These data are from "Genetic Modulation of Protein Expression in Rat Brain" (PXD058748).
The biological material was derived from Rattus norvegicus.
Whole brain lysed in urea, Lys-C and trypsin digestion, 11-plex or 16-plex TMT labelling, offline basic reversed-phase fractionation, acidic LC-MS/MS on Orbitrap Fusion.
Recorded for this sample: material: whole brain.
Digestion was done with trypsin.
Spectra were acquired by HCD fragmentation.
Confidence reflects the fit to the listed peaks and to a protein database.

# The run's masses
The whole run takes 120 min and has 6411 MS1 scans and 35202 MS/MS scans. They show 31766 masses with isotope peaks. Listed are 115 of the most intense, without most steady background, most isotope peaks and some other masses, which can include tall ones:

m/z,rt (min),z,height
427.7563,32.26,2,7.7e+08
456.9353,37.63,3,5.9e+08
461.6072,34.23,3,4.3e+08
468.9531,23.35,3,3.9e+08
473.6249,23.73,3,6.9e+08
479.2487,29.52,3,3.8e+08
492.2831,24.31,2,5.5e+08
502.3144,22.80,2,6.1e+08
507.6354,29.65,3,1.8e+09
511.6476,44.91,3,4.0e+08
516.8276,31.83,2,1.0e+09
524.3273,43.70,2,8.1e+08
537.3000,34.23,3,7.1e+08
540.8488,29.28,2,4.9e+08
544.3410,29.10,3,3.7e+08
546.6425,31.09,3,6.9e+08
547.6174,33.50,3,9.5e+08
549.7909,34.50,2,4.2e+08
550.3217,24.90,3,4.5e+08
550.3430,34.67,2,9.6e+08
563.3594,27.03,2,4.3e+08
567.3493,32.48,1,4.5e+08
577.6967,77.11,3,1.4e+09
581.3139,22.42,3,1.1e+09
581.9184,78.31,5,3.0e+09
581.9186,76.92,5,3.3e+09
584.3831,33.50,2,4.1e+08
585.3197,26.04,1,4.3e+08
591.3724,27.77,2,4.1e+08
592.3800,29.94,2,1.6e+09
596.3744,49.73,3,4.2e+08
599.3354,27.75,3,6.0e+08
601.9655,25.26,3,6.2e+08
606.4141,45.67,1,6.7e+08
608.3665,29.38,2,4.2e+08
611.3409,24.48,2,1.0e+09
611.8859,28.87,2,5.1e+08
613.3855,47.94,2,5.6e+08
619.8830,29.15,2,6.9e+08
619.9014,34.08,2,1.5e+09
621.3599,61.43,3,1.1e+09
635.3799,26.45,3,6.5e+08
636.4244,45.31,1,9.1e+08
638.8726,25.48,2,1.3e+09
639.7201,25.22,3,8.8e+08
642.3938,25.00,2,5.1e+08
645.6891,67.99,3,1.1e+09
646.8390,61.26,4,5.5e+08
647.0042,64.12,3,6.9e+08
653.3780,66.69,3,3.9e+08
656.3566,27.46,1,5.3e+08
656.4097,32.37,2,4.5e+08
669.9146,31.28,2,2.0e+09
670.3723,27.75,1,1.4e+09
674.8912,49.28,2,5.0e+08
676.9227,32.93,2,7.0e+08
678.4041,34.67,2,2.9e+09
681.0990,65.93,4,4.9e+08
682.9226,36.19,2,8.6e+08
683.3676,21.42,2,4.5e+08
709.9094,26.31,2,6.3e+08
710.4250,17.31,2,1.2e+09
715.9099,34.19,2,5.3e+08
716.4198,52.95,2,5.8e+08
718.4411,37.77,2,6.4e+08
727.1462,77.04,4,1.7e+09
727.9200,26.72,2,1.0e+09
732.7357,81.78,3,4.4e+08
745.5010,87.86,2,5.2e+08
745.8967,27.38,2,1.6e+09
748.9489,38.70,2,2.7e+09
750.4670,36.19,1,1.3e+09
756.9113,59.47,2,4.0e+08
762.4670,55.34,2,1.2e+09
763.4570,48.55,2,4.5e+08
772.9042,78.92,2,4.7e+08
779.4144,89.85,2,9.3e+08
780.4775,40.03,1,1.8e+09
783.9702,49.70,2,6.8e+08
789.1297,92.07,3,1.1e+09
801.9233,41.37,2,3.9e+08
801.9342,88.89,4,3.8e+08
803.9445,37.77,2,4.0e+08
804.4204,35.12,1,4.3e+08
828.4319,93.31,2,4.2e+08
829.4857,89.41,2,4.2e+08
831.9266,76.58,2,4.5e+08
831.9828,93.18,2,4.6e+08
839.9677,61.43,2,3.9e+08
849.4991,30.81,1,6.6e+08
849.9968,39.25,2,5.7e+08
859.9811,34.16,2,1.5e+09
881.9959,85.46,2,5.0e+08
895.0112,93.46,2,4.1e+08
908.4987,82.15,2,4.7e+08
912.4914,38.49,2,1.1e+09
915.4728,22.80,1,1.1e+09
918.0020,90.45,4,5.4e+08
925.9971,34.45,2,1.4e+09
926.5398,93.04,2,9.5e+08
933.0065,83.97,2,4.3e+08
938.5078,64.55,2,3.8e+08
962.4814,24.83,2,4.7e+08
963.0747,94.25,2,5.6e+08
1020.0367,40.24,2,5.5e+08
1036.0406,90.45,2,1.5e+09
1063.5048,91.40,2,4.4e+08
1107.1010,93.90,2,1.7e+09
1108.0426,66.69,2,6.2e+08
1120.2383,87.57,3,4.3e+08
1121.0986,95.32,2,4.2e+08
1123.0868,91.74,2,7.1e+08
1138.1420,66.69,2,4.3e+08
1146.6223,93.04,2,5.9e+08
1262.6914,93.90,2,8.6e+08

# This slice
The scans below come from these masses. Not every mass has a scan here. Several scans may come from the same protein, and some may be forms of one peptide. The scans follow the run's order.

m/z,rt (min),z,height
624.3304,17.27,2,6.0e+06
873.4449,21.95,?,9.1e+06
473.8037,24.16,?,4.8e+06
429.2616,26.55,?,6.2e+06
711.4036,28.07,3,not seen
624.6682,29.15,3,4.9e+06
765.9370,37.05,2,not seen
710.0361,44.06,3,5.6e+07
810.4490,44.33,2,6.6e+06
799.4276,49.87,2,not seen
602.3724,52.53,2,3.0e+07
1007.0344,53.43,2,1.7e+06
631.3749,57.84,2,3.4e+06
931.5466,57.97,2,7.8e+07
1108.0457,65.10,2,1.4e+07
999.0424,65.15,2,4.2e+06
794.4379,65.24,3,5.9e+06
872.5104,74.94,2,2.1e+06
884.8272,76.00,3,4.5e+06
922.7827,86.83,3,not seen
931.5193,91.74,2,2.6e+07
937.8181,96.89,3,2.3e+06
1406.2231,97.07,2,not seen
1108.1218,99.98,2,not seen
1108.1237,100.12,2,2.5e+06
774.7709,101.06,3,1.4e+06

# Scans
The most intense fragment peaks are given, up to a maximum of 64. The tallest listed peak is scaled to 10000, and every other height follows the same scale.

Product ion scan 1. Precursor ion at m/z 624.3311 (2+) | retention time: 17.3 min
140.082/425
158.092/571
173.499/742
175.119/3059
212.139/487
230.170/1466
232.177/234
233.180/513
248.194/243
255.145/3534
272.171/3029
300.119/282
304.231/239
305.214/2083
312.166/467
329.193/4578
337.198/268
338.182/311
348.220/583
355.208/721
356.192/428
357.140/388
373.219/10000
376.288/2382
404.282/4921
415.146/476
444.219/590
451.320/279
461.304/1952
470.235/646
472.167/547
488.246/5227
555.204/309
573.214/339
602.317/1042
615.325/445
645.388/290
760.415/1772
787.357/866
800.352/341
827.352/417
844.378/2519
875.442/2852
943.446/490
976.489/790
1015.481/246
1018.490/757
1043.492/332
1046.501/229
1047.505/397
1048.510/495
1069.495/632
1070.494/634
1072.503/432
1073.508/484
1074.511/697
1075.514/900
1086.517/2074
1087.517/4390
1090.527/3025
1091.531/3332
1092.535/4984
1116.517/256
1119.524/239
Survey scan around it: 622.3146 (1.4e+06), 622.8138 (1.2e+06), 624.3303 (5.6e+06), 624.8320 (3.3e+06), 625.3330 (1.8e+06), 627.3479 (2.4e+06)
Peak assignments:
175.119: y_1
272.171: y_2
373.219: y_3
488.246: y_4
787.357: y_7
844.378: y_8
404.282: b_1
461.304: b_2
645.388: b_4
760.415: b_5
875.442: b_6
976.489: b_7
158.092: y_1-NH3
255.145: y_2-NH3
355.208: y_3-H2O
356.192: y_3-NH3
470.235: y_4-H2O
827.352: y_8-NH3
376.288: a_1
615.325: precursor-H2O^2
300.119: PSD internal
357.140: GPSD internal
415.146: PSDD internal
305.214: intact tag
Top candidate: [TMTpro]-VGPSDDTPR (99%)
Protein: Phosphoinositide 3-kinase regulatory subunit 4 (Pik3r4, P0C0R5)

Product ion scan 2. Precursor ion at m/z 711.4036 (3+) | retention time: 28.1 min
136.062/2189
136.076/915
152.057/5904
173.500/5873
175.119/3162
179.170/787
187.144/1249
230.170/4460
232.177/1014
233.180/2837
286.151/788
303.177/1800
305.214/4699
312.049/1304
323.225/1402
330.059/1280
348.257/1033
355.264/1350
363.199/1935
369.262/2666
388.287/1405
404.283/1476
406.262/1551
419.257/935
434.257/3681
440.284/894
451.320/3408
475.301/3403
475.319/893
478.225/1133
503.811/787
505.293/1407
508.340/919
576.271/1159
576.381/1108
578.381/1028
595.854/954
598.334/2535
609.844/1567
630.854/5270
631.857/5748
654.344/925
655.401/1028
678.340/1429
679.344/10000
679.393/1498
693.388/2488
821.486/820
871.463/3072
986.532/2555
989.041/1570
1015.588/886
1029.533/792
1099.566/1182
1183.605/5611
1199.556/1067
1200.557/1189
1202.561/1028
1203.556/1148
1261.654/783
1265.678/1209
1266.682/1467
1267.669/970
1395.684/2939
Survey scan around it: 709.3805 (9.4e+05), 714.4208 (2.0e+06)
Peak assignments:
175.119: y_1
303.177: y_2
576.271: y_5
871.463: y_8
1029.533: y_10
1183.605: y_12
1395.684: y_14
369.262: b_1^2
475.301: b_3^2
503.811: b_4^2
595.854: b_6^2
286.151: y_2-NH3
305.214: intact tag
Top candidate: [TMTpro]-K[TMTpro]PDGPSAPVVSGEQR (99%)
Protein: RNA polymerase III subunit E (Polr3e, D3ZP45)

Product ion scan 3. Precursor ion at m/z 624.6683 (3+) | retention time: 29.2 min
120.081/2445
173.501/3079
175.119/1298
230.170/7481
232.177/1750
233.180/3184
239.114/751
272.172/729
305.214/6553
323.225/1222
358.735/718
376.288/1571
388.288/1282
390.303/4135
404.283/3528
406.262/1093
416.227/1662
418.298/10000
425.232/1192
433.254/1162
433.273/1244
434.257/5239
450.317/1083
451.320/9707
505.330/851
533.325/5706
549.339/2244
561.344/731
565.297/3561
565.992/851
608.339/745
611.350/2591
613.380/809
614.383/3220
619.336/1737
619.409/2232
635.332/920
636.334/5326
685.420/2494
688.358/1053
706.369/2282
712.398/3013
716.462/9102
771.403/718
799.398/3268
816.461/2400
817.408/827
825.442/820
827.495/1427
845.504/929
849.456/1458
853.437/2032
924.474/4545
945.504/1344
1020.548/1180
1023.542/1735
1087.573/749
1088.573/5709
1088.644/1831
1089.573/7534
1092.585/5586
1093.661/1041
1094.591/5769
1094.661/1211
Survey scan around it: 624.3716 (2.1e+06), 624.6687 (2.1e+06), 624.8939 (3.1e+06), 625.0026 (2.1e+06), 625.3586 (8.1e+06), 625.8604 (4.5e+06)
Peak assignments:
451.320: y_1
611.350: y_2
712.398: y_3
849.456: y_4
425.232: y_4^2
433.273: b_1
619.336: b_3
706.369: b_4
853.437: b_5
924.474: b_6
1023.542: b_7
416.227: y_4-H2O^2
688.358: b_4-H2O
825.442: a_5
120.081: imm(F)
305.214: intact tag
Top candidate: [TMTpro]-QGESFAVHTC[Carbamidomethyl]K[TMTpro] (99%)
Protein: WD repeat domain 20 (Wdr20, A0A8I6A891)

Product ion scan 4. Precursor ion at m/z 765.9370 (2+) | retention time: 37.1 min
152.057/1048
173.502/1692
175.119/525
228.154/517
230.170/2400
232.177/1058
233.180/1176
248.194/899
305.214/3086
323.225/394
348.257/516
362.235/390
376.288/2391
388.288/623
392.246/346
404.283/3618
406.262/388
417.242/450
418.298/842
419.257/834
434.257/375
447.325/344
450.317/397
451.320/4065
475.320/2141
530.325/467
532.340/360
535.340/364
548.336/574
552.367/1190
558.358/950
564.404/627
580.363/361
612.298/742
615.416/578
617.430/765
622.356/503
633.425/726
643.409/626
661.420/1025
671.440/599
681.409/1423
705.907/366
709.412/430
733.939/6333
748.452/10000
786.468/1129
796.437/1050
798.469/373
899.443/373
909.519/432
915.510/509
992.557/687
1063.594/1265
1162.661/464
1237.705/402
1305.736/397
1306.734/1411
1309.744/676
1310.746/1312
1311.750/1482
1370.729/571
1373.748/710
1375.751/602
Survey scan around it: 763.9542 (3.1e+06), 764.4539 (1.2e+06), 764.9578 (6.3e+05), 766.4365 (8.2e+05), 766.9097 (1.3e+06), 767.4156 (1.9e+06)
Peak assignments:
451.320: y_1
552.367: y_2
681.409: y_3
796.437: y_4
909.519: y_5
404.283: b_1
475.320: b_2
622.356: b_3
535.340: y_2-NH3
992.557: y_6-CH4SO
1063.594: y_7-CH4SO
558.358: b_3-CH4SO
671.440: b_4-CH4SO
786.468: b_5-CH4SO
915.510: b_6-CH4SO
376.288: a_1
447.325: a_2
733.939: precursor-CH4SO^2
305.214: intact tag
Top candidate: [TMTpro]-VAM[Oxidation]IDETK[TMTpro] (99%)
Protein: MICOS complex subunit Mic60 (Immt, Q3KR86)

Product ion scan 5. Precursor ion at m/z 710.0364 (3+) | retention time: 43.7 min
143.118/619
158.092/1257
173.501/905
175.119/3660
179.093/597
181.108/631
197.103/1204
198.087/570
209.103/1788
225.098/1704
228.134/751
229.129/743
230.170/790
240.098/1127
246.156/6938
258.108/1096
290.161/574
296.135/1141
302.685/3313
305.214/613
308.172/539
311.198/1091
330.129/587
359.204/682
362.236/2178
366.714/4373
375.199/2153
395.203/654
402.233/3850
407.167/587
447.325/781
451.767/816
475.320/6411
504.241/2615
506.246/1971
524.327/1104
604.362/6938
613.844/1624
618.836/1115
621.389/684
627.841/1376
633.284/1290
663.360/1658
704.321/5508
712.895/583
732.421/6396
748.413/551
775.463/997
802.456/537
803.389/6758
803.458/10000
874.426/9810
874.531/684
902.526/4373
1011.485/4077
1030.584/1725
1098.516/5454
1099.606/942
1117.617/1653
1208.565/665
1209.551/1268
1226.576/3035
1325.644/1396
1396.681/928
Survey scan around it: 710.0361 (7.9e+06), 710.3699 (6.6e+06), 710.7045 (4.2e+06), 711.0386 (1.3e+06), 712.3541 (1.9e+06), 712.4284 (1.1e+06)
Peak assignments:
175.119: y_1
246.156: y_2
375.199: y_3
504.241: y_4
633.284: y_5
704.321: y_6
803.389: y_7
874.426: y_8
1011.485: y_9
506.246: y_9^2
1098.516: y_10
1226.576: y_11
1325.644: y_12
1396.681: y_13
362.236: b_1
475.320: b_2
604.362: b_3
732.421: b_4
803.458: b_5
902.526: b_6
1030.584: b_7
1117.617: b_8
627.841: b_9^2
663.360: b_10^2
712.895: b_11^2
748.413: b_12^2
158.092: y_1-NH3
229.129: y_2-NH3
1208.565: y_11-H2O
1209.551: y_11-NH3
1099.606: b_8-H2O
618.836: b_9-H2O^2
447.325: a_2
775.463: a_5
874.531: a_6
181.108: HA-CO internal
197.103: SH-CO internal
209.103: HA internal
225.098: SH internal
228.134: VQ internal
240.098: EQ-H2O internal
258.108: EQ internal
296.135: SHA internal
308.172: HAV internal
330.129: AEE internal
395.203: SHAV internal
305.214: intact tag
Top candidate: [TMTpro]-GIEQAVQSHAVAEEEAR (99%)
Protein: MICOS complex subunit Mic60 (Immt, Q3KR86)

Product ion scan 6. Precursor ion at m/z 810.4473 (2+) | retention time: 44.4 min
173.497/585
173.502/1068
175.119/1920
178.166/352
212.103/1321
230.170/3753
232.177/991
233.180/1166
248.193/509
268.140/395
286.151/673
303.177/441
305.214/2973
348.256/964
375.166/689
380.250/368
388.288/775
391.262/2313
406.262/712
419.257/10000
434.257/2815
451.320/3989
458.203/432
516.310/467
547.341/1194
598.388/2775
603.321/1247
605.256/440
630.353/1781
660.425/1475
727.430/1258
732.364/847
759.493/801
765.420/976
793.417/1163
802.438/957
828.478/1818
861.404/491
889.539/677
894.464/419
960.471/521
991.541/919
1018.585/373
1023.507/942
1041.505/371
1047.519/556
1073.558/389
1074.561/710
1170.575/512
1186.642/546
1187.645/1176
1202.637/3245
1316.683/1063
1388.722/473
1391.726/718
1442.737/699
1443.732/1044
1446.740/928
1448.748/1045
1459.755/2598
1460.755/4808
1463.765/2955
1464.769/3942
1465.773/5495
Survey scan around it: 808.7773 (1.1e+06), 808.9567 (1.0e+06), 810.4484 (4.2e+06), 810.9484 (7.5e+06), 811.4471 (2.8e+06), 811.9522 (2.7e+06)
Peak assignments:
175.119: y_1
303.177: y_2
603.321: y_5
732.364: y_6
861.404: y_7
960.471: y_8
1073.558: y_9
1186.642: y_10
434.257: b_1
547.341: b_2
660.425: b_3
759.493: b_4
286.151: y_2-NH3
406.262: a_1
305.214: intact tag
Top candidate: [TMTpro]-EILVEESNVQR (90%)
Protein: Serine/threonine-protein phosphatase 4 catalytic subunit (Ppp4c, Q5BJ92)

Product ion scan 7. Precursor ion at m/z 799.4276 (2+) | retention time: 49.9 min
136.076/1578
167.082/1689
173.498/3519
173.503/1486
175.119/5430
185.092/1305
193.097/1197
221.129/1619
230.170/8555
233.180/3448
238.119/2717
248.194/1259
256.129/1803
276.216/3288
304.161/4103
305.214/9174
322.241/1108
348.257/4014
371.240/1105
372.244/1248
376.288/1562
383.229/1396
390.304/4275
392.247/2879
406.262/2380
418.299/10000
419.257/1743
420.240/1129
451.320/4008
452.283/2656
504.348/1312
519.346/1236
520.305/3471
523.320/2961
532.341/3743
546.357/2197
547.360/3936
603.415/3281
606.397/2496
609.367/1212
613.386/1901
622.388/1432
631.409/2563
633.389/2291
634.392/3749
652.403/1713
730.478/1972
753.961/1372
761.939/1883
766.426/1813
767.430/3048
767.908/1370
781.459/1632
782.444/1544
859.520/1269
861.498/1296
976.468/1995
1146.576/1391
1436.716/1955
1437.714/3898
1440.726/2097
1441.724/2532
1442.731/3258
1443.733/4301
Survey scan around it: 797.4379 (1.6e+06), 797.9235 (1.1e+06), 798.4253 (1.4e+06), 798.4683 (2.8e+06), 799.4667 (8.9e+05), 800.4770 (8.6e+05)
Peak assignments:
175.119: y_1
304.161: y_2
976.468: y_10
1146.576: y_12
452.283: b_1
523.320: b_2
622.388: b_3
305.214: intact tag
Top candidate: [TMTpro]-FAVGTSGLGAEER (90%)
Protein: Hexosyltransferase (B3galt6, D3ZQC1)

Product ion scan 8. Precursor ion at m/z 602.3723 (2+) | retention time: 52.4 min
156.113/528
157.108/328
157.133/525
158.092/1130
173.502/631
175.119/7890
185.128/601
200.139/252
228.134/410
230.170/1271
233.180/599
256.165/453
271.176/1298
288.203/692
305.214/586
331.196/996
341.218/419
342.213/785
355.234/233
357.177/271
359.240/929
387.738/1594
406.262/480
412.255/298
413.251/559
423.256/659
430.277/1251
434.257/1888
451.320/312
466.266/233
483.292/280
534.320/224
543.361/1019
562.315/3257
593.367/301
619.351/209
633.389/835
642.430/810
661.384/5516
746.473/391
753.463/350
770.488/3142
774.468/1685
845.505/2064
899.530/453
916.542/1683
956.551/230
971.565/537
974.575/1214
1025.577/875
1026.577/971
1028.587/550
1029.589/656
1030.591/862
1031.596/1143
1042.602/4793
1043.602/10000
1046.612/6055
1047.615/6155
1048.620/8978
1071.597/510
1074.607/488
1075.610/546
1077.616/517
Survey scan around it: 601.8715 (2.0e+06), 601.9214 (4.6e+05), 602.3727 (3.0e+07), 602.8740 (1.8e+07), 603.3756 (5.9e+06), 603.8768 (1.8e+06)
Peak assignments:
175.119: y_1
288.203: y_2
359.240: y_3
430.277: y_4
543.361: y_5
642.430: y_6
770.488: y_7
434.257: b_1
562.315: b_2
661.384: b_3
774.468: b_4
845.505: b_5
916.542: b_6
157.108: y_1-H2O
158.092: y_1-NH3
271.176: y_2-NH3
342.213: y_3-NH3
413.251: y_4-NH3
753.463: y_7-NH3
406.262: a_1
534.320: a_2
633.389: a_3
746.473: a_4
593.367: precursor-H2O^2
157.133: IA-CO internal
185.128: IA internal
200.139: QV-CO internal
228.134: QV internal
256.165: IAA internal
341.218: QVI internal
355.234: VIAA internal
412.255: QVIA internal
305.214: intact tag
Top candidate: [TMTpro]-EQVIAALR (85%); or [TMTpro]-EQVLAAIR (15%)
Protein: UV excision repair protein RAD23 homolog B (Rad23b, Q4KMA2)

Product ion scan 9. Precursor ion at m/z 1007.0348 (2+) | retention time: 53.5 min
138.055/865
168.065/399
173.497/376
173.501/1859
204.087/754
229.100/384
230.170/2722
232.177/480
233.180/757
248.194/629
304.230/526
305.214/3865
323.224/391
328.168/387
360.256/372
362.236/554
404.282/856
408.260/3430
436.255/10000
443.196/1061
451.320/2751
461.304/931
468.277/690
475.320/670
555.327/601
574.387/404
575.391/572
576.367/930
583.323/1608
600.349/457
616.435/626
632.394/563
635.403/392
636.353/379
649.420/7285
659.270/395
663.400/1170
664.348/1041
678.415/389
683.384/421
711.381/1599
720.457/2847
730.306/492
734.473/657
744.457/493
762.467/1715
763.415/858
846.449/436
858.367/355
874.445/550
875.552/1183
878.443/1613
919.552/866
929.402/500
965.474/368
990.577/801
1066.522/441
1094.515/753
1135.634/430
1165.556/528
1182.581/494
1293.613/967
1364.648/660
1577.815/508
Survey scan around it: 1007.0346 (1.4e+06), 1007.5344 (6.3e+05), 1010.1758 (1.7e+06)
Peak assignments:
451.320: y_1
649.420: y_3
720.457: y_4
919.552: y_6
1135.634: y_8
1577.815: y_12
436.255: b_1
664.348: b_3
763.415: b_4
878.443: b_5
965.474: b_6
1094.515: b_7
1165.556: b_8
1293.613: b_9
1364.648: b_10
632.394: y_3-NH3
408.260: a_1
636.353: a_3
1066.522: a_7
229.100: PM internal
328.168: PMV internal
443.196: PMVD internal
659.270: PMVDSE internal
305.214: intact tag
Top candidate: [TMTpro]-MPMVDSEAQAPTK[TMTpro] (99%)
Protein: Muscarinic acetylcholine receptor M1 (Chrm1, P08482)

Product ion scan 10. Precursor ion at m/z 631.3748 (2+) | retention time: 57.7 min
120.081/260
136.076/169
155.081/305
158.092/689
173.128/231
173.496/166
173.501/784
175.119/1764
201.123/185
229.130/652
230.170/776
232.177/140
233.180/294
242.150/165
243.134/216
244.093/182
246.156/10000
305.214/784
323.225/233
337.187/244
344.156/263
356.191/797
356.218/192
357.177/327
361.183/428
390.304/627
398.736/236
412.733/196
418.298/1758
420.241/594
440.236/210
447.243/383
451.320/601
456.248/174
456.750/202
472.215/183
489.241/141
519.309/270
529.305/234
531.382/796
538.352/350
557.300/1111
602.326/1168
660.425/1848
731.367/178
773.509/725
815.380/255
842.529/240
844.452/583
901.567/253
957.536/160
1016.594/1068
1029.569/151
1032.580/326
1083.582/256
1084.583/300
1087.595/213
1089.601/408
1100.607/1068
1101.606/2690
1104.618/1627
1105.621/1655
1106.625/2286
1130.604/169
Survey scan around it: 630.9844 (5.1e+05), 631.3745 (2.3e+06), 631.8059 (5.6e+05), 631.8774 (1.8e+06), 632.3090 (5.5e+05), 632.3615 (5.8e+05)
Peak assignments:
175.119: y_1
246.156: y_2
361.183: y_3
489.241: y_4
602.326: y_5
731.367: y_6
844.452: y_7
418.298: b_1
531.382: b_2
660.425: b_3
773.509: b_4
901.567: b_5
1016.594: b_6
158.092: y_1-NH3
229.130: y_2-NH3
344.156: y_3-NH3
472.215: y_4-NH3
390.304: a_1
242.150: LQ internal
243.134: LE internal
244.093: QD internal
356.218: LEL internal
357.177: LQD internal
305.214: intact tag
Top candidate: [TMTpro]-LLELQDAR (99%)
Protein: Threonine--tRNA ligase, mitochondrial (Tars2, Q68FW7)

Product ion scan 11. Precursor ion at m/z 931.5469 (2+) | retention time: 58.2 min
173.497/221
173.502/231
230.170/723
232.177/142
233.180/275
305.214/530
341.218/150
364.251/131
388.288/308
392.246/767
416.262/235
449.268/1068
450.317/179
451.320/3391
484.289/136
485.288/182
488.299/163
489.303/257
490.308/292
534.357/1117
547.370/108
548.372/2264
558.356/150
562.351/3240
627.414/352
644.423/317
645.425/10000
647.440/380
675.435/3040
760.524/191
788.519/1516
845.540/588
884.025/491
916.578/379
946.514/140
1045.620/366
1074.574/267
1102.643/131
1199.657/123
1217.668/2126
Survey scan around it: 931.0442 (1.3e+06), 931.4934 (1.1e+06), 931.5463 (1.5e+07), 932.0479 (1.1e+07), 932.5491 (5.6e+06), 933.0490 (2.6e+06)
Peak assignments:
451.320: y_1
548.372: y_2
645.425: y_3
946.514: y_6
1074.574: y_8
392.246: b_1
449.268: b_2
562.351: b_3
675.435: b_4
788.519: b_5
845.540: b_6
916.578: b_7
1045.620: b_8
1102.643: b_9
1217.668: b_10
627.414: y_3-H2O
1199.657: b_10-H2O
364.251: a_1
534.357: a_3
647.440: a_4
760.524: a_5
305.214: intact tag
Top candidate: [TMTpro]-SGIIIGAEGDPPK[TMTpro] (99%)
Protein: Sodium/calcium exchanger 2 (Slc8a2, P48768)

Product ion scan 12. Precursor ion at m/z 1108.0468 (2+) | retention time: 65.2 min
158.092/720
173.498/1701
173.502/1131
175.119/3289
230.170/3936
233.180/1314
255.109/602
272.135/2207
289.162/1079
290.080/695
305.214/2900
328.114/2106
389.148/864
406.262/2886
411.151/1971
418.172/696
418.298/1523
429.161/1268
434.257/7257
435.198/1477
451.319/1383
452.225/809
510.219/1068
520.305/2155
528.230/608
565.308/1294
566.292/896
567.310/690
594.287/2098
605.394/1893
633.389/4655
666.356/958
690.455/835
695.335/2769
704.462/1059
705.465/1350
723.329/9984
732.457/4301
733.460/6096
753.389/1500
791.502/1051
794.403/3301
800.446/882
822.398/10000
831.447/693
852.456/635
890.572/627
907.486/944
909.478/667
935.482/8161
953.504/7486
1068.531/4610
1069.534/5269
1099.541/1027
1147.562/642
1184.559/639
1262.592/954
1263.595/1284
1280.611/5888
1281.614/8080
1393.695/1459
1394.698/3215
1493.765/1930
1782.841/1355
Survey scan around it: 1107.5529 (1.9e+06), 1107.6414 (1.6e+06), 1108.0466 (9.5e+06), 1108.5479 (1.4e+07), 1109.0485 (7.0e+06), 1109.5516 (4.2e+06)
Peak assignments:
175.119: y_1
289.162: y_2
452.225: y_3
565.308: y_4
666.356: y_5
753.389: y_6
852.456: y_7
953.504: y_8
1068.531: y_9
1280.611: y_11
1393.695: y_12
434.257: b_1
594.287: b_2
723.329: b_3
822.398: b_4
935.482: b_5
1147.562: b_7
1262.592: b_8
158.092: y_1-NH3
272.135: y_2-NH3
435.198: y_3-NH3
1263.595: y_11-NH3
406.262: a_1
566.292: a_2
695.335: a_3
794.403: a_4
907.486: a_5
1099.541: precursor-NH3^2
290.080: C[Carbamidomethyl]E internal
328.114: PDD internal
389.148: C[Carbamidomethyl]EV internal
429.161: PDDT internal
528.230: PDDTV internal
305.214: intact tag
1069.534: y_9 isotope
1281.614: y_11 isotope
Top candidate: [TMTpro]-EC[Carbamidomethyl]EVLPDDTVSTLYNR (99%)
Protein: Cytosolic 10-formyltetrahydrofolate dehydrogenase (Aldh1l1, P28037)

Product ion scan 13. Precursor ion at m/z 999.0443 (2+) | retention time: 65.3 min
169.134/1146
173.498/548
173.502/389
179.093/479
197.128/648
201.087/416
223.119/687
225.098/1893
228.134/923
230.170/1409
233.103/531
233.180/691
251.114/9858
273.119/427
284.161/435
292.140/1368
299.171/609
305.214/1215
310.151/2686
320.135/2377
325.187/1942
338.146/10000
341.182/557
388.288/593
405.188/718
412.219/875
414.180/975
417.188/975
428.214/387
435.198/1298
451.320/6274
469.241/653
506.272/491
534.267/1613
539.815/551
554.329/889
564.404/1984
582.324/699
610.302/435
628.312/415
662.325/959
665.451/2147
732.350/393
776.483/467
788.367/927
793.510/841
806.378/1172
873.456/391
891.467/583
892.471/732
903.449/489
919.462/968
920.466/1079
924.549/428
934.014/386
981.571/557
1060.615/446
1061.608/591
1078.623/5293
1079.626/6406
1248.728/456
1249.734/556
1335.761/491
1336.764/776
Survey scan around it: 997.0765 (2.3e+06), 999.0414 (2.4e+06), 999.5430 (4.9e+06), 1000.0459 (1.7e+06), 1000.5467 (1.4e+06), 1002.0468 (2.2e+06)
Peak assignments:
451.320: y_1
564.404: y_2
665.451: y_3
793.510: y_4
924.549: y_5
981.571: y_6
1078.623: y_7
1248.728: y_9
1335.761: y_10
251.114: b_2
338.146: b_3
435.198: b_4
534.267: b_5
662.325: b_6
806.378: b_8
919.462: b_9
776.483: y_4-NH3
1060.615: y_7-H2O
934.014: y_15-NH3^2
233.103: b_2-H2O
320.135: b_3-H2O
417.188: b_4-H2O
788.367: b_8-H2O
223.119: a_2
310.151: a_3
506.272: a_5
891.467: a_9
169.134: PV-CO internal
197.128: PV internal
225.098: HS internal
228.134: VQ internal
273.119: QSG internal
284.161: SPV internal
325.187: PVQ internal
412.219: SPVQ internal
414.180: PGMQ internal
469.241: PVQSG internal
582.324: PVQSGL internal
628.312: PGMQTL internal
305.214: intact tag
920.466: b_9 isotope
1079.626: y_7 isotope
1249.734: y_9 isotope
1336.764: y_10 isotope
Top candidate: [Acetyl]-AHSPVQSGLPGMQTLK[TMTpro] (99%)
Protein: Serine/threonine-protein kinase 24 (Stk24, B0LT89)

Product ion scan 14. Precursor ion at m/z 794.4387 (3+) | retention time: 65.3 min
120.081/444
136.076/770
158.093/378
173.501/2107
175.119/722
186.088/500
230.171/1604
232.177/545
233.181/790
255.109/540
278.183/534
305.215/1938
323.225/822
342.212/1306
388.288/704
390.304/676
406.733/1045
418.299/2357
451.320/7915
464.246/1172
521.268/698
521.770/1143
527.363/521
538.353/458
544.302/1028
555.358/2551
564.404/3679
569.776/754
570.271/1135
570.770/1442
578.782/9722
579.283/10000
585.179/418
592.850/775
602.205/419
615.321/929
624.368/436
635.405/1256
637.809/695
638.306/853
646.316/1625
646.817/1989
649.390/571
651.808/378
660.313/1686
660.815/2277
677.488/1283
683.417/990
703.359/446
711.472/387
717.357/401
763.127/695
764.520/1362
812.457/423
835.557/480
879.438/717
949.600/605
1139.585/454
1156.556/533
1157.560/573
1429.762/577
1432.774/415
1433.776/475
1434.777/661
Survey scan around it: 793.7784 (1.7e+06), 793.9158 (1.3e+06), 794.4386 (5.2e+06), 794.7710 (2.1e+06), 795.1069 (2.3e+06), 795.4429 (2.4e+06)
Peak assignments:
451.320: y_1
564.404: y_2
677.488: y_3
764.520: y_4
835.557: y_5
949.600: y_6
418.299: b_1
555.358: b_2
278.183: b_2^2
683.417: b_3
342.212: b_3^2
812.457: b_4
406.733: b_4^2
464.246: b_5^2
521.268: b_6^2
1156.556: b_7
578.782: b_7^2
660.313: b_8^2
569.776: b_7-H2O^2
570.271: b_7-NH3^2
390.304: a_1
527.363: a_2
158.093: NA-CO internal
186.088: NA internal
136.076: imm(Y)
305.215: intact tag
570.770: b_7-NH3^2 isotope
579.283: b_7^2 isotope
660.815: b_8^2 isotope
1157.560: b_7 isotope
Top candidate: [TMTpro]-LHQEDNDYINASLIK[TMTpro] (99%)
Protein: Tyrosine-protein phosphatase non-receptor type 1 (Ptpn1, P20417)

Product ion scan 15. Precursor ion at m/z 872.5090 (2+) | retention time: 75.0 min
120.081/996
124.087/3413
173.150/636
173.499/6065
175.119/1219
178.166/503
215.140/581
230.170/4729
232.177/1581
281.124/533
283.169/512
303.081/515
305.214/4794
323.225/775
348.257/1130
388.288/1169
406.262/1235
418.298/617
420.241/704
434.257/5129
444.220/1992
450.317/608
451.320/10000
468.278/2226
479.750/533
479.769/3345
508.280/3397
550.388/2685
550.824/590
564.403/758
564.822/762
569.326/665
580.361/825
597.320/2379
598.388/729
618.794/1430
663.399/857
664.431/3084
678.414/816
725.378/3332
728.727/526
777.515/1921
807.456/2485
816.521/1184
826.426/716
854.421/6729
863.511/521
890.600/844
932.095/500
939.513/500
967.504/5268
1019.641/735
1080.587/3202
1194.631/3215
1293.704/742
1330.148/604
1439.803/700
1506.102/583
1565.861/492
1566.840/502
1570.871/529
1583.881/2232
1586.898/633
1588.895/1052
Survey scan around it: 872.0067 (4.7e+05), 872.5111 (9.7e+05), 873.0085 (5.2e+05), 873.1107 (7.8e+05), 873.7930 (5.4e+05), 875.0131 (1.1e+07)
Peak assignments:
451.320: y_1
550.388: y_2
664.431: y_3
777.515: y_4
890.600: y_5
1019.641: y_6
434.257: b_1
597.320: b_2
725.378: b_3
854.421: b_4
967.504: b_5
1080.587: b_6
1194.631: b_7
1293.704: b_8
406.262: a_1
569.326: a_2
826.426: a_4
939.513: a_5
863.511: precursor-H2O^2
305.214: intact tag
Top candidate: [TMTpro]-EYQELLNVK[TMTpro] (99%)
Protein: Peripherin (Prph, P21807)

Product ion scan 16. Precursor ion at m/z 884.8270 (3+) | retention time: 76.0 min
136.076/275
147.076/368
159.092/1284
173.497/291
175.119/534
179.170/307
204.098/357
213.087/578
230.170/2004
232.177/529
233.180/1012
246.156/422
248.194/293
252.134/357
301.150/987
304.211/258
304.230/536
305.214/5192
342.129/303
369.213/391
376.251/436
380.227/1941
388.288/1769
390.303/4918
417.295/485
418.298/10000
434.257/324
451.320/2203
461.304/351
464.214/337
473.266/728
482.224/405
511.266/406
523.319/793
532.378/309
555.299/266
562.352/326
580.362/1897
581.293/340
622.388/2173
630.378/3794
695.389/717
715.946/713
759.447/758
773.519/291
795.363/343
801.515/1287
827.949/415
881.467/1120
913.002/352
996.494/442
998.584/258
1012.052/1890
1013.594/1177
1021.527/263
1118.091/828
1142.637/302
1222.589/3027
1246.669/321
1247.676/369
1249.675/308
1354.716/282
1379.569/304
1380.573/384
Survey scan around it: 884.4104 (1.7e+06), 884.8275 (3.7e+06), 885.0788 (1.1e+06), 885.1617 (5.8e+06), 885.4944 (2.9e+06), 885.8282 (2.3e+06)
Peak assignments:
451.320: y_1
580.362: y_2
695.389: y_3
881.467: y_4
996.494: y_5
1222.589: y_7
827.949: y_8^2
913.002: y_10^2
1012.052: y_12^2
1118.091: y_14^2
418.298: b_1
630.378: b_3
998.584: b_7
715.946: b_8^2
562.352: y_2-H2O
390.303: a_1
213.087: PD internal
342.129: PED internal
369.213: PTAV internal
482.224: PDPTA internal
532.378: VK[TMTpro] internal
581.293: PDPTAV internal
801.515: PTAVK[TMTpro] internal
159.092: imm(W)
305.214: intact tag
Top candidate: [TMTpro]-IPDPTAVK[TMTpro]PEDWDEK[TMTpro] (99%)
Protein: Calmegin (Clgn, D3ZFS2)

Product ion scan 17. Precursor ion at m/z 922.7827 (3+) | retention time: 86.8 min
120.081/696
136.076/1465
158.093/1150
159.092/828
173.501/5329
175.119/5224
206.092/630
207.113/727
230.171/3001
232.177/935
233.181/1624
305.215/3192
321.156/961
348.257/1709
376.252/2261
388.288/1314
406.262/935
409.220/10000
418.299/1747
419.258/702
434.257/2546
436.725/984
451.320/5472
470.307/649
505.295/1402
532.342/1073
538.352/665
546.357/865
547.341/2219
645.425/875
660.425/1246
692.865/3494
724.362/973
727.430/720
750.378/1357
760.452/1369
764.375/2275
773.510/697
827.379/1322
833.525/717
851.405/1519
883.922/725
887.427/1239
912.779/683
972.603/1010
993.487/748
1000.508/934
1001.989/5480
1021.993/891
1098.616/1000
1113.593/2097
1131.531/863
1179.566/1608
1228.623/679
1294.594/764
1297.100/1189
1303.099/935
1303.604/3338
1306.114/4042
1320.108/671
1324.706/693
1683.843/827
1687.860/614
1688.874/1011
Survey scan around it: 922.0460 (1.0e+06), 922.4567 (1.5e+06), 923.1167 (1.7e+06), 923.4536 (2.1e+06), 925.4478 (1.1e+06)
Peak assignments:
175.119: y_1
409.220: y_3
724.362: y_6
887.427: y_7
1000.508: y_8
1113.593: y_9
1228.623: y_10
692.865: y_11^2
750.378: y_12^2
1001.989: y_17^2
1131.531: y_20^2
376.252: b_1
505.295: b_2
764.375: b_5
851.405: b_6
827.379: b_13^2
883.922: b_14^2
1021.993: b_16^2
1179.566: b_19^2
158.093: y_1-NH3
321.156: y_2-NH3
348.257: a_1
136.076: imm(Y)
305.215: intact tag
Top candidate: [TMTpro]-AESGDSLSSEDRDLLYSIDAYR (99%)
Protein: Anillin, actin binding protein (Anln, A0A8I6AE50)

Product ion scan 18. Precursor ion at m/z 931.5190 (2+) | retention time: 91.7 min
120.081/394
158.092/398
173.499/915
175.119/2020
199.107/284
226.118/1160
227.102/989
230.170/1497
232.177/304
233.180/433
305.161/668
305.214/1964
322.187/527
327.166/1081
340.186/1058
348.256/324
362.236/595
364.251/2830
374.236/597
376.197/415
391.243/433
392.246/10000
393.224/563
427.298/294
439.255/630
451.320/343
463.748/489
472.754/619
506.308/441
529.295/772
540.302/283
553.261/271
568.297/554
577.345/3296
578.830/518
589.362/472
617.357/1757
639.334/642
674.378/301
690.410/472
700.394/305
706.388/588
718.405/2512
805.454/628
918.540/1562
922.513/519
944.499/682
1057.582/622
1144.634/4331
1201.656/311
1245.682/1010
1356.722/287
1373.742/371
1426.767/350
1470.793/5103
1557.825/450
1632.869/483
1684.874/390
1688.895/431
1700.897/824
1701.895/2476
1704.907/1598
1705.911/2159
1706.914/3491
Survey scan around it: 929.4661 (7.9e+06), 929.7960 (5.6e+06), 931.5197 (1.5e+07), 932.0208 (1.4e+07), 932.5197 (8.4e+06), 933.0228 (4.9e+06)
Peak assignments:
175.119: y_1
322.187: y_2
393.224: y_3
506.308: y_4
577.345: y_5
706.388: y_6
805.454: y_7
918.540: y_8
1144.634: y_10
1245.682: y_11
1373.742: y_12
1470.793: y_13
392.246: b_1
617.357: b_3
718.405: b_4
944.499: b_6
1057.582: b_7
1356.722: b_10
158.092: y_1-NH3
305.161: y_2-NH3
376.197: y_3-NH3
700.394: b_4-H2O
364.251: a_1
589.362: a_3
690.410: a_4
922.513: precursor-H2O^2
199.107: TP internal
226.118: PQ internal
227.102: PE internal
327.166: PQT internal
340.186: PEL internal
439.255: PELV internal
553.261: PQTPE internal
568.297: PELVE internal
639.334: PELVEA internal
120.081: imm(F)
305.214: intact tag
Top candidate: [TMTpro]-SPQTPELVEALAFR (99%)
Protein: Family with sequence similarity 120 member A (Fam120a, D4AB03)

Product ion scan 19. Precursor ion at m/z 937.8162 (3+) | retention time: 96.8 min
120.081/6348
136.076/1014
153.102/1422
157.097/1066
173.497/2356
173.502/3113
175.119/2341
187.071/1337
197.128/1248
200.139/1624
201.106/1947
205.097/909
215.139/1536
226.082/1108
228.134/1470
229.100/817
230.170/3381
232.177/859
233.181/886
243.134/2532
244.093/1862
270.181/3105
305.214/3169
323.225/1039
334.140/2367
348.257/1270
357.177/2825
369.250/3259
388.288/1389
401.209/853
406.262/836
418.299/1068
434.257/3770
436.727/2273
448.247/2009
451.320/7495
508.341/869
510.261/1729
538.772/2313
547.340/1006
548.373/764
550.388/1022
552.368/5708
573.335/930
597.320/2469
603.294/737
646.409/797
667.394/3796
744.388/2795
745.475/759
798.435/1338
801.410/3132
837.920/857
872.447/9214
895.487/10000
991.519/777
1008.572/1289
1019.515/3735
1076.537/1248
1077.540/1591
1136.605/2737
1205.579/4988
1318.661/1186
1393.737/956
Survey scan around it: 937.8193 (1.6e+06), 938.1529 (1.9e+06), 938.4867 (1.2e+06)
Peak assignments:
451.320: y_1
552.368: y_2
667.394: y_3
798.435: y_4
895.487: y_5
448.247: y_5^2
1008.572: y_6
434.257: b_1
597.320: b_2
744.388: b_3
801.410: b_4
872.447: b_5
1019.515: b_6
1076.537: b_7
1205.579: b_8
1318.661: b_9
406.262: a_1
991.519: a_6
187.071: GE internal
200.139: NI-CO internal
201.106: PM-CO internal
205.097: FG internal
215.139: EI-CO internal
226.082: EN-H2O internal
228.134: NI internal
229.100: PM internal
243.134: EI internal
244.093: EN internal
334.140: FGE internal
357.177: IEN internal
120.081: imm(F)
136.076: imm(Y)
305.214: intact tag
1077.540: b_7 isotope
Top candidate: [TMTpro]-EYFGAFGEIENIELPMDTK[TMTpro] (99%)
Protein: Heterogeneous nuclear ribonucleoprotein D-like (Hnrnpdl, Q3SWU3)

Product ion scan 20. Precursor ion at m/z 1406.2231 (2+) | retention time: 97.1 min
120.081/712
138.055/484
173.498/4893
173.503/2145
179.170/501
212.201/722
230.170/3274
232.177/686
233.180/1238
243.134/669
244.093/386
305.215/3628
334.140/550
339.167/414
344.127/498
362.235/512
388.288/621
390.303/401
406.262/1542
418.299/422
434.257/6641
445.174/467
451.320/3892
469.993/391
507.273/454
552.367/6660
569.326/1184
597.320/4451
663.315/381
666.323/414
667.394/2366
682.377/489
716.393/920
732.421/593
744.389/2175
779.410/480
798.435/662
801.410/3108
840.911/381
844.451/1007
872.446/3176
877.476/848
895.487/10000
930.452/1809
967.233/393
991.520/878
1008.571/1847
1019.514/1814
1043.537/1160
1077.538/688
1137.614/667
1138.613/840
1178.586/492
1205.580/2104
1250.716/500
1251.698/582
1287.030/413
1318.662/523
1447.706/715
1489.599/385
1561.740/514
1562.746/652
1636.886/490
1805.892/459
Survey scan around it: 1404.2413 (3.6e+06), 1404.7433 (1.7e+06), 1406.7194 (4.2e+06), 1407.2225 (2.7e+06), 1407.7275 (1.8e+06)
Same neutral mass as scan 19, at another charge and at about the same time. The peaks in common include that scan's b_8, b_9, y_1, y_2, y_3, y_4, y_5 and y_6.
Peak assignments:
451.320: y_1
552.367: y_2
667.394: y_3
798.435: y_4
895.487: y_5
1008.571: y_6
1137.614: y_7
434.257: b_1
597.320: b_2
744.389: b_3
801.410: b_4
872.446: b_5
1019.514: b_6
1205.580: b_8
1318.662: b_9
1447.706: b_10
1561.740: b_11
877.476: y_5-H2O
406.262: a_1
569.326: a_2
716.393: a_3
844.451: a_5
991.520: a_6
243.134: EI internal
244.093: EN internal
334.140: FGE internal
344.127: PMD internal
445.174: PMDT internal
120.081: imm(F)
305.215: intact tag
1138.613: y_7 isotope
1562.746: b_11 isotope
Top candidate: [TMTpro]-EYFGAFGEIENIELPMDTK[TMTpro] (99%)
Protein: Heterogeneous nuclear ribonucleoprotein D-like (Hnrnpdl, Q3SWU3)

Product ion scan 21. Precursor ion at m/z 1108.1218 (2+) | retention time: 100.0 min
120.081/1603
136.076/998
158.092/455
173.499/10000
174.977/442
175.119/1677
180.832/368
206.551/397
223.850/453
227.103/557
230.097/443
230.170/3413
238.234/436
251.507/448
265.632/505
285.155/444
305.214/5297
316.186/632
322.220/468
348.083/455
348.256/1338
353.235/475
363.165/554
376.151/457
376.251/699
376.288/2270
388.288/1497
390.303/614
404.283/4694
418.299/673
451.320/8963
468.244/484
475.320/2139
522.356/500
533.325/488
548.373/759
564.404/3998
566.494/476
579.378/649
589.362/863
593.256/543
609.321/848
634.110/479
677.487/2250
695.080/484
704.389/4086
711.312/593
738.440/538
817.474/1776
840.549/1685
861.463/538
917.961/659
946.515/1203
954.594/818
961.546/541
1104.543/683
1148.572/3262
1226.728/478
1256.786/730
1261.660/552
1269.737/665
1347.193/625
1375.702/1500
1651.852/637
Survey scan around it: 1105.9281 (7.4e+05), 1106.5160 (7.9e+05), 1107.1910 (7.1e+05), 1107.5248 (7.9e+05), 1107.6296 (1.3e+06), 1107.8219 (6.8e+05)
Peak assignments:
451.320: y_1
564.404: y_2
677.487: y_3
840.549: y_4
954.594: y_5
1269.737: y_8
404.283: b_1
475.320: b_2
589.362: b_3
704.389: b_4
817.474: b_5
946.515: b_6
1148.572: b_8
1261.660: b_9
1375.702: b_10
1651.852: b_12
376.288: a_1
136.076: imm(Y)
305.214: intact tag
Top candidate: [TMTpro]-VANDIESDINYLLK[TMTpro] (99%)
Protein: Angiotensin-converting enzyme (Ace, P47820)

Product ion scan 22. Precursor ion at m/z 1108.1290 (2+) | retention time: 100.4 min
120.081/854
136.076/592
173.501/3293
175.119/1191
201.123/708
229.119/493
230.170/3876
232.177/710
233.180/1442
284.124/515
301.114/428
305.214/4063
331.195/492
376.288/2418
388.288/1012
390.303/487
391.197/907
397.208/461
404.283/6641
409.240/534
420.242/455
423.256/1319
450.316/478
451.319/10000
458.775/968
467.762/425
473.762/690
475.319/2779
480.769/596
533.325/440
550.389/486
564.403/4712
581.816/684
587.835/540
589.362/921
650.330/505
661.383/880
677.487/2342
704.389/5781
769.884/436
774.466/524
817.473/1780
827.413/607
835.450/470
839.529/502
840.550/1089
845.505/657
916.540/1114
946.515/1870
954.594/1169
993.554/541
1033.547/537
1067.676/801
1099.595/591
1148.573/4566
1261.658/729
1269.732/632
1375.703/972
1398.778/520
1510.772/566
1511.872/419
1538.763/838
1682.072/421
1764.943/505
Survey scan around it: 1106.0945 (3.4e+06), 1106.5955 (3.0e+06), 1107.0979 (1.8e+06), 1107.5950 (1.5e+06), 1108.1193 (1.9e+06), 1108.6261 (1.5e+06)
The same precursor as scan 21 and at about the same time. The peaks in common include scan 21's b_9, b_10, y_1, y_2, y_3, y_4, y_5 and y_8.
Peak assignments:
451.319: y_1
564.403: y_2
677.487: y_3
840.550: y_4
954.594: y_5
1067.676: y_6
1269.732: y_8
1398.778: y_9
1511.872: y_10
404.283: b_1
475.319: b_2
589.362: b_3
704.389: b_4
817.473: b_5
946.515: b_6
1033.547: b_7
1148.573: b_8
1261.658: b_9
1375.703: b_10
1538.763: b_11
1764.943: b_13
376.288: a_1
1510.772: a_11
201.123: DI-CO internal
229.119: DI internal
301.114: AND internal
391.197: INY internal
136.076: imm(Y)
305.214: intact tag
Top candidate: [TMTpro]-VANDIESDINYLLK[TMTpro] (99%)
Protein: Angiotensin-converting enzyme (Ace, P47820)

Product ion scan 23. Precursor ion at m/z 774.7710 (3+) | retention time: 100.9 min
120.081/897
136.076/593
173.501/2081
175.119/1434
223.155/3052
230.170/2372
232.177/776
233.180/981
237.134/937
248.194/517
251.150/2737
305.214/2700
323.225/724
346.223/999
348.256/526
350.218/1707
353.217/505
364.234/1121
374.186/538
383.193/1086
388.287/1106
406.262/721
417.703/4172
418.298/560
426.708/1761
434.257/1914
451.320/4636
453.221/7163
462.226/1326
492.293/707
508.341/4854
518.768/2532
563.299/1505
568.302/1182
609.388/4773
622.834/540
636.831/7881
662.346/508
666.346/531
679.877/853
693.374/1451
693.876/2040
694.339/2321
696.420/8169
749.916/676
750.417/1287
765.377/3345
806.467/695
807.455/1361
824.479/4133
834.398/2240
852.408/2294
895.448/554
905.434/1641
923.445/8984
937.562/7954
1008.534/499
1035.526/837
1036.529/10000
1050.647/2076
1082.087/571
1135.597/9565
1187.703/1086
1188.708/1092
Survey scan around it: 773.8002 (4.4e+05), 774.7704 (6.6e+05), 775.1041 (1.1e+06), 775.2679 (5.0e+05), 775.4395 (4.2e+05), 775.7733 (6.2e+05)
Peak assignments:
451.320: y_1
508.341: y_2
609.388: y_3
696.420: y_4
824.479: y_5
937.562: y_6
1050.647: y_7
1187.703: y_8
434.257: b_1
563.299: b_2
694.339: b_3
765.377: b_4
852.408: b_5
923.445: b_6
1036.529: b_7
1135.597: b_8
636.831: b_9^2
693.374: b_10^2
749.916: b_11^2
806.467: y_5-H2O
807.455: y_5-NH3
834.398: b_5-H2O
905.434: b_6-H2O
406.262: a_1
666.346: a_3
895.448: a_6
1008.534: a_7
223.155: HI-CO internal
237.134: VH internal
251.150: HI internal
350.218: LVH internal
364.234: HIL internal
492.293: HILQ internal
305.214: intact tag
693.876: b_10^2 isotope
1188.708: y_8 isotope
Top candidate: [TMTpro]-EEMASALVHILQSTGK[TMTpro] (99%)
Protein: Disabled homolog 2-interacting protein (Dab2ip, Q6P730)

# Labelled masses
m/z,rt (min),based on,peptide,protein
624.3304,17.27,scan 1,[TMTpro]-VGPSDDTPR,Pik3r4
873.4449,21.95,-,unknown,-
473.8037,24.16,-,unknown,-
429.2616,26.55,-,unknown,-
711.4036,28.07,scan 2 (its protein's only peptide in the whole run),[TMTpro]-K[TMTpro]PDGPSAPVVSGEQR,Polr3e (rests on one peptide)
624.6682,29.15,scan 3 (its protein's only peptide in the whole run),[TMTpro]-QGESFAVHTC[Carbamidomethyl]K[TMTpro],Wdr20 (rests on one peptide)
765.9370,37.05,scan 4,[TMTpro]-VAM[Oxidation]IDETK[TMTpro],Immt
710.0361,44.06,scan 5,[TMTpro]-GIEQAVQSHAVAEEEAR,Immt
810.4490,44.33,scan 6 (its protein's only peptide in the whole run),[TMTpro]-EILVEESNVQR,Ppp4c (rests on one peptide)
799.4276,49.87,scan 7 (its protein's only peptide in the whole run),[TMTpro]-FAVGTSGLGAEER,B3galt6 (rests on one peptide)
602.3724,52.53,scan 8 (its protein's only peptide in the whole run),[TMTpro]-EQVIAALR,Rad23b (rests on one peptide)
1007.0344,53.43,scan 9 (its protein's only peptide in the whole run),[TMTpro]-MPMVDSEAQAPTK[TMTpro],Chrm1 (rests on one peptide)
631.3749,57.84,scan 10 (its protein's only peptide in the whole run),[TMTpro]-LLELQDAR,Tars2 (rests on one peptide)
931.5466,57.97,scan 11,[TMTpro]-SGIIIGAEGDPPK[TMTpro],Slc8a2
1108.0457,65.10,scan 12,[TMTpro]-EC[Carbamidomethyl]EVLPDDTVSTLYNR,Aldh1l1
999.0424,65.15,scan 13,[Acetyl]-AHSPVQSGLPGMQTLK[TMTpro],Stk24
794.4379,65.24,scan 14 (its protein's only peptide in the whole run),[TMTpro]-LHQEDNDYINASLIK[TMTpro],Ptpn1 (rests on one peptide)
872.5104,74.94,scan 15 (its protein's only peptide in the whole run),[TMTpro]-EYQELLNVK[TMTpro],Prph (rests on one peptide)
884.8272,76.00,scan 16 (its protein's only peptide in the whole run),[TMTpro]-IPDPTAVK[TMTpro]PEDWDEK[TMTpro],Clgn (rests on one peptide)
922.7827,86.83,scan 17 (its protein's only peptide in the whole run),[TMTpro]-AESGDSLSSEDRDLLYSIDAYR,Anln (rests on one peptide)
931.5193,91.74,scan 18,[TMTpro]-SPQTPELVEALAFR,Fam120a
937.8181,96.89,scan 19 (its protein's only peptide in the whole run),[TMTpro]-EYFGAFGEIENIELPMDTK[TMTpro],Hnrnpdl (rests on one peptide)
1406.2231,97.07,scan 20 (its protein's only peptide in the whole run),[TMTpro]-EYFGAFGEIENIELPMDTK[TMTpro],Hnrnpdl (rests on one peptide)
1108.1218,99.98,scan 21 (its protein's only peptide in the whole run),[TMTpro]-VANDIESDINYLLK[TMTpro],Ace (rests on one peptide)
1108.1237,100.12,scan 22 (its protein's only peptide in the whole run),[TMTpro]-VANDIESDINYLLK[TMTpro],Ace (rests on one peptide)
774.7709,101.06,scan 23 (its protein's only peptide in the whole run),[TMTpro]-EEMASALVHILQSTGK[TMTpro],Dab2ip (rests on one peptide)

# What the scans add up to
- Scans 4 and 5: 2 peptides of MICOS complex subunit Mic60 (Immt, Q3KR86). These scans cover residues 500-516 and 597-604 of its 609 residues.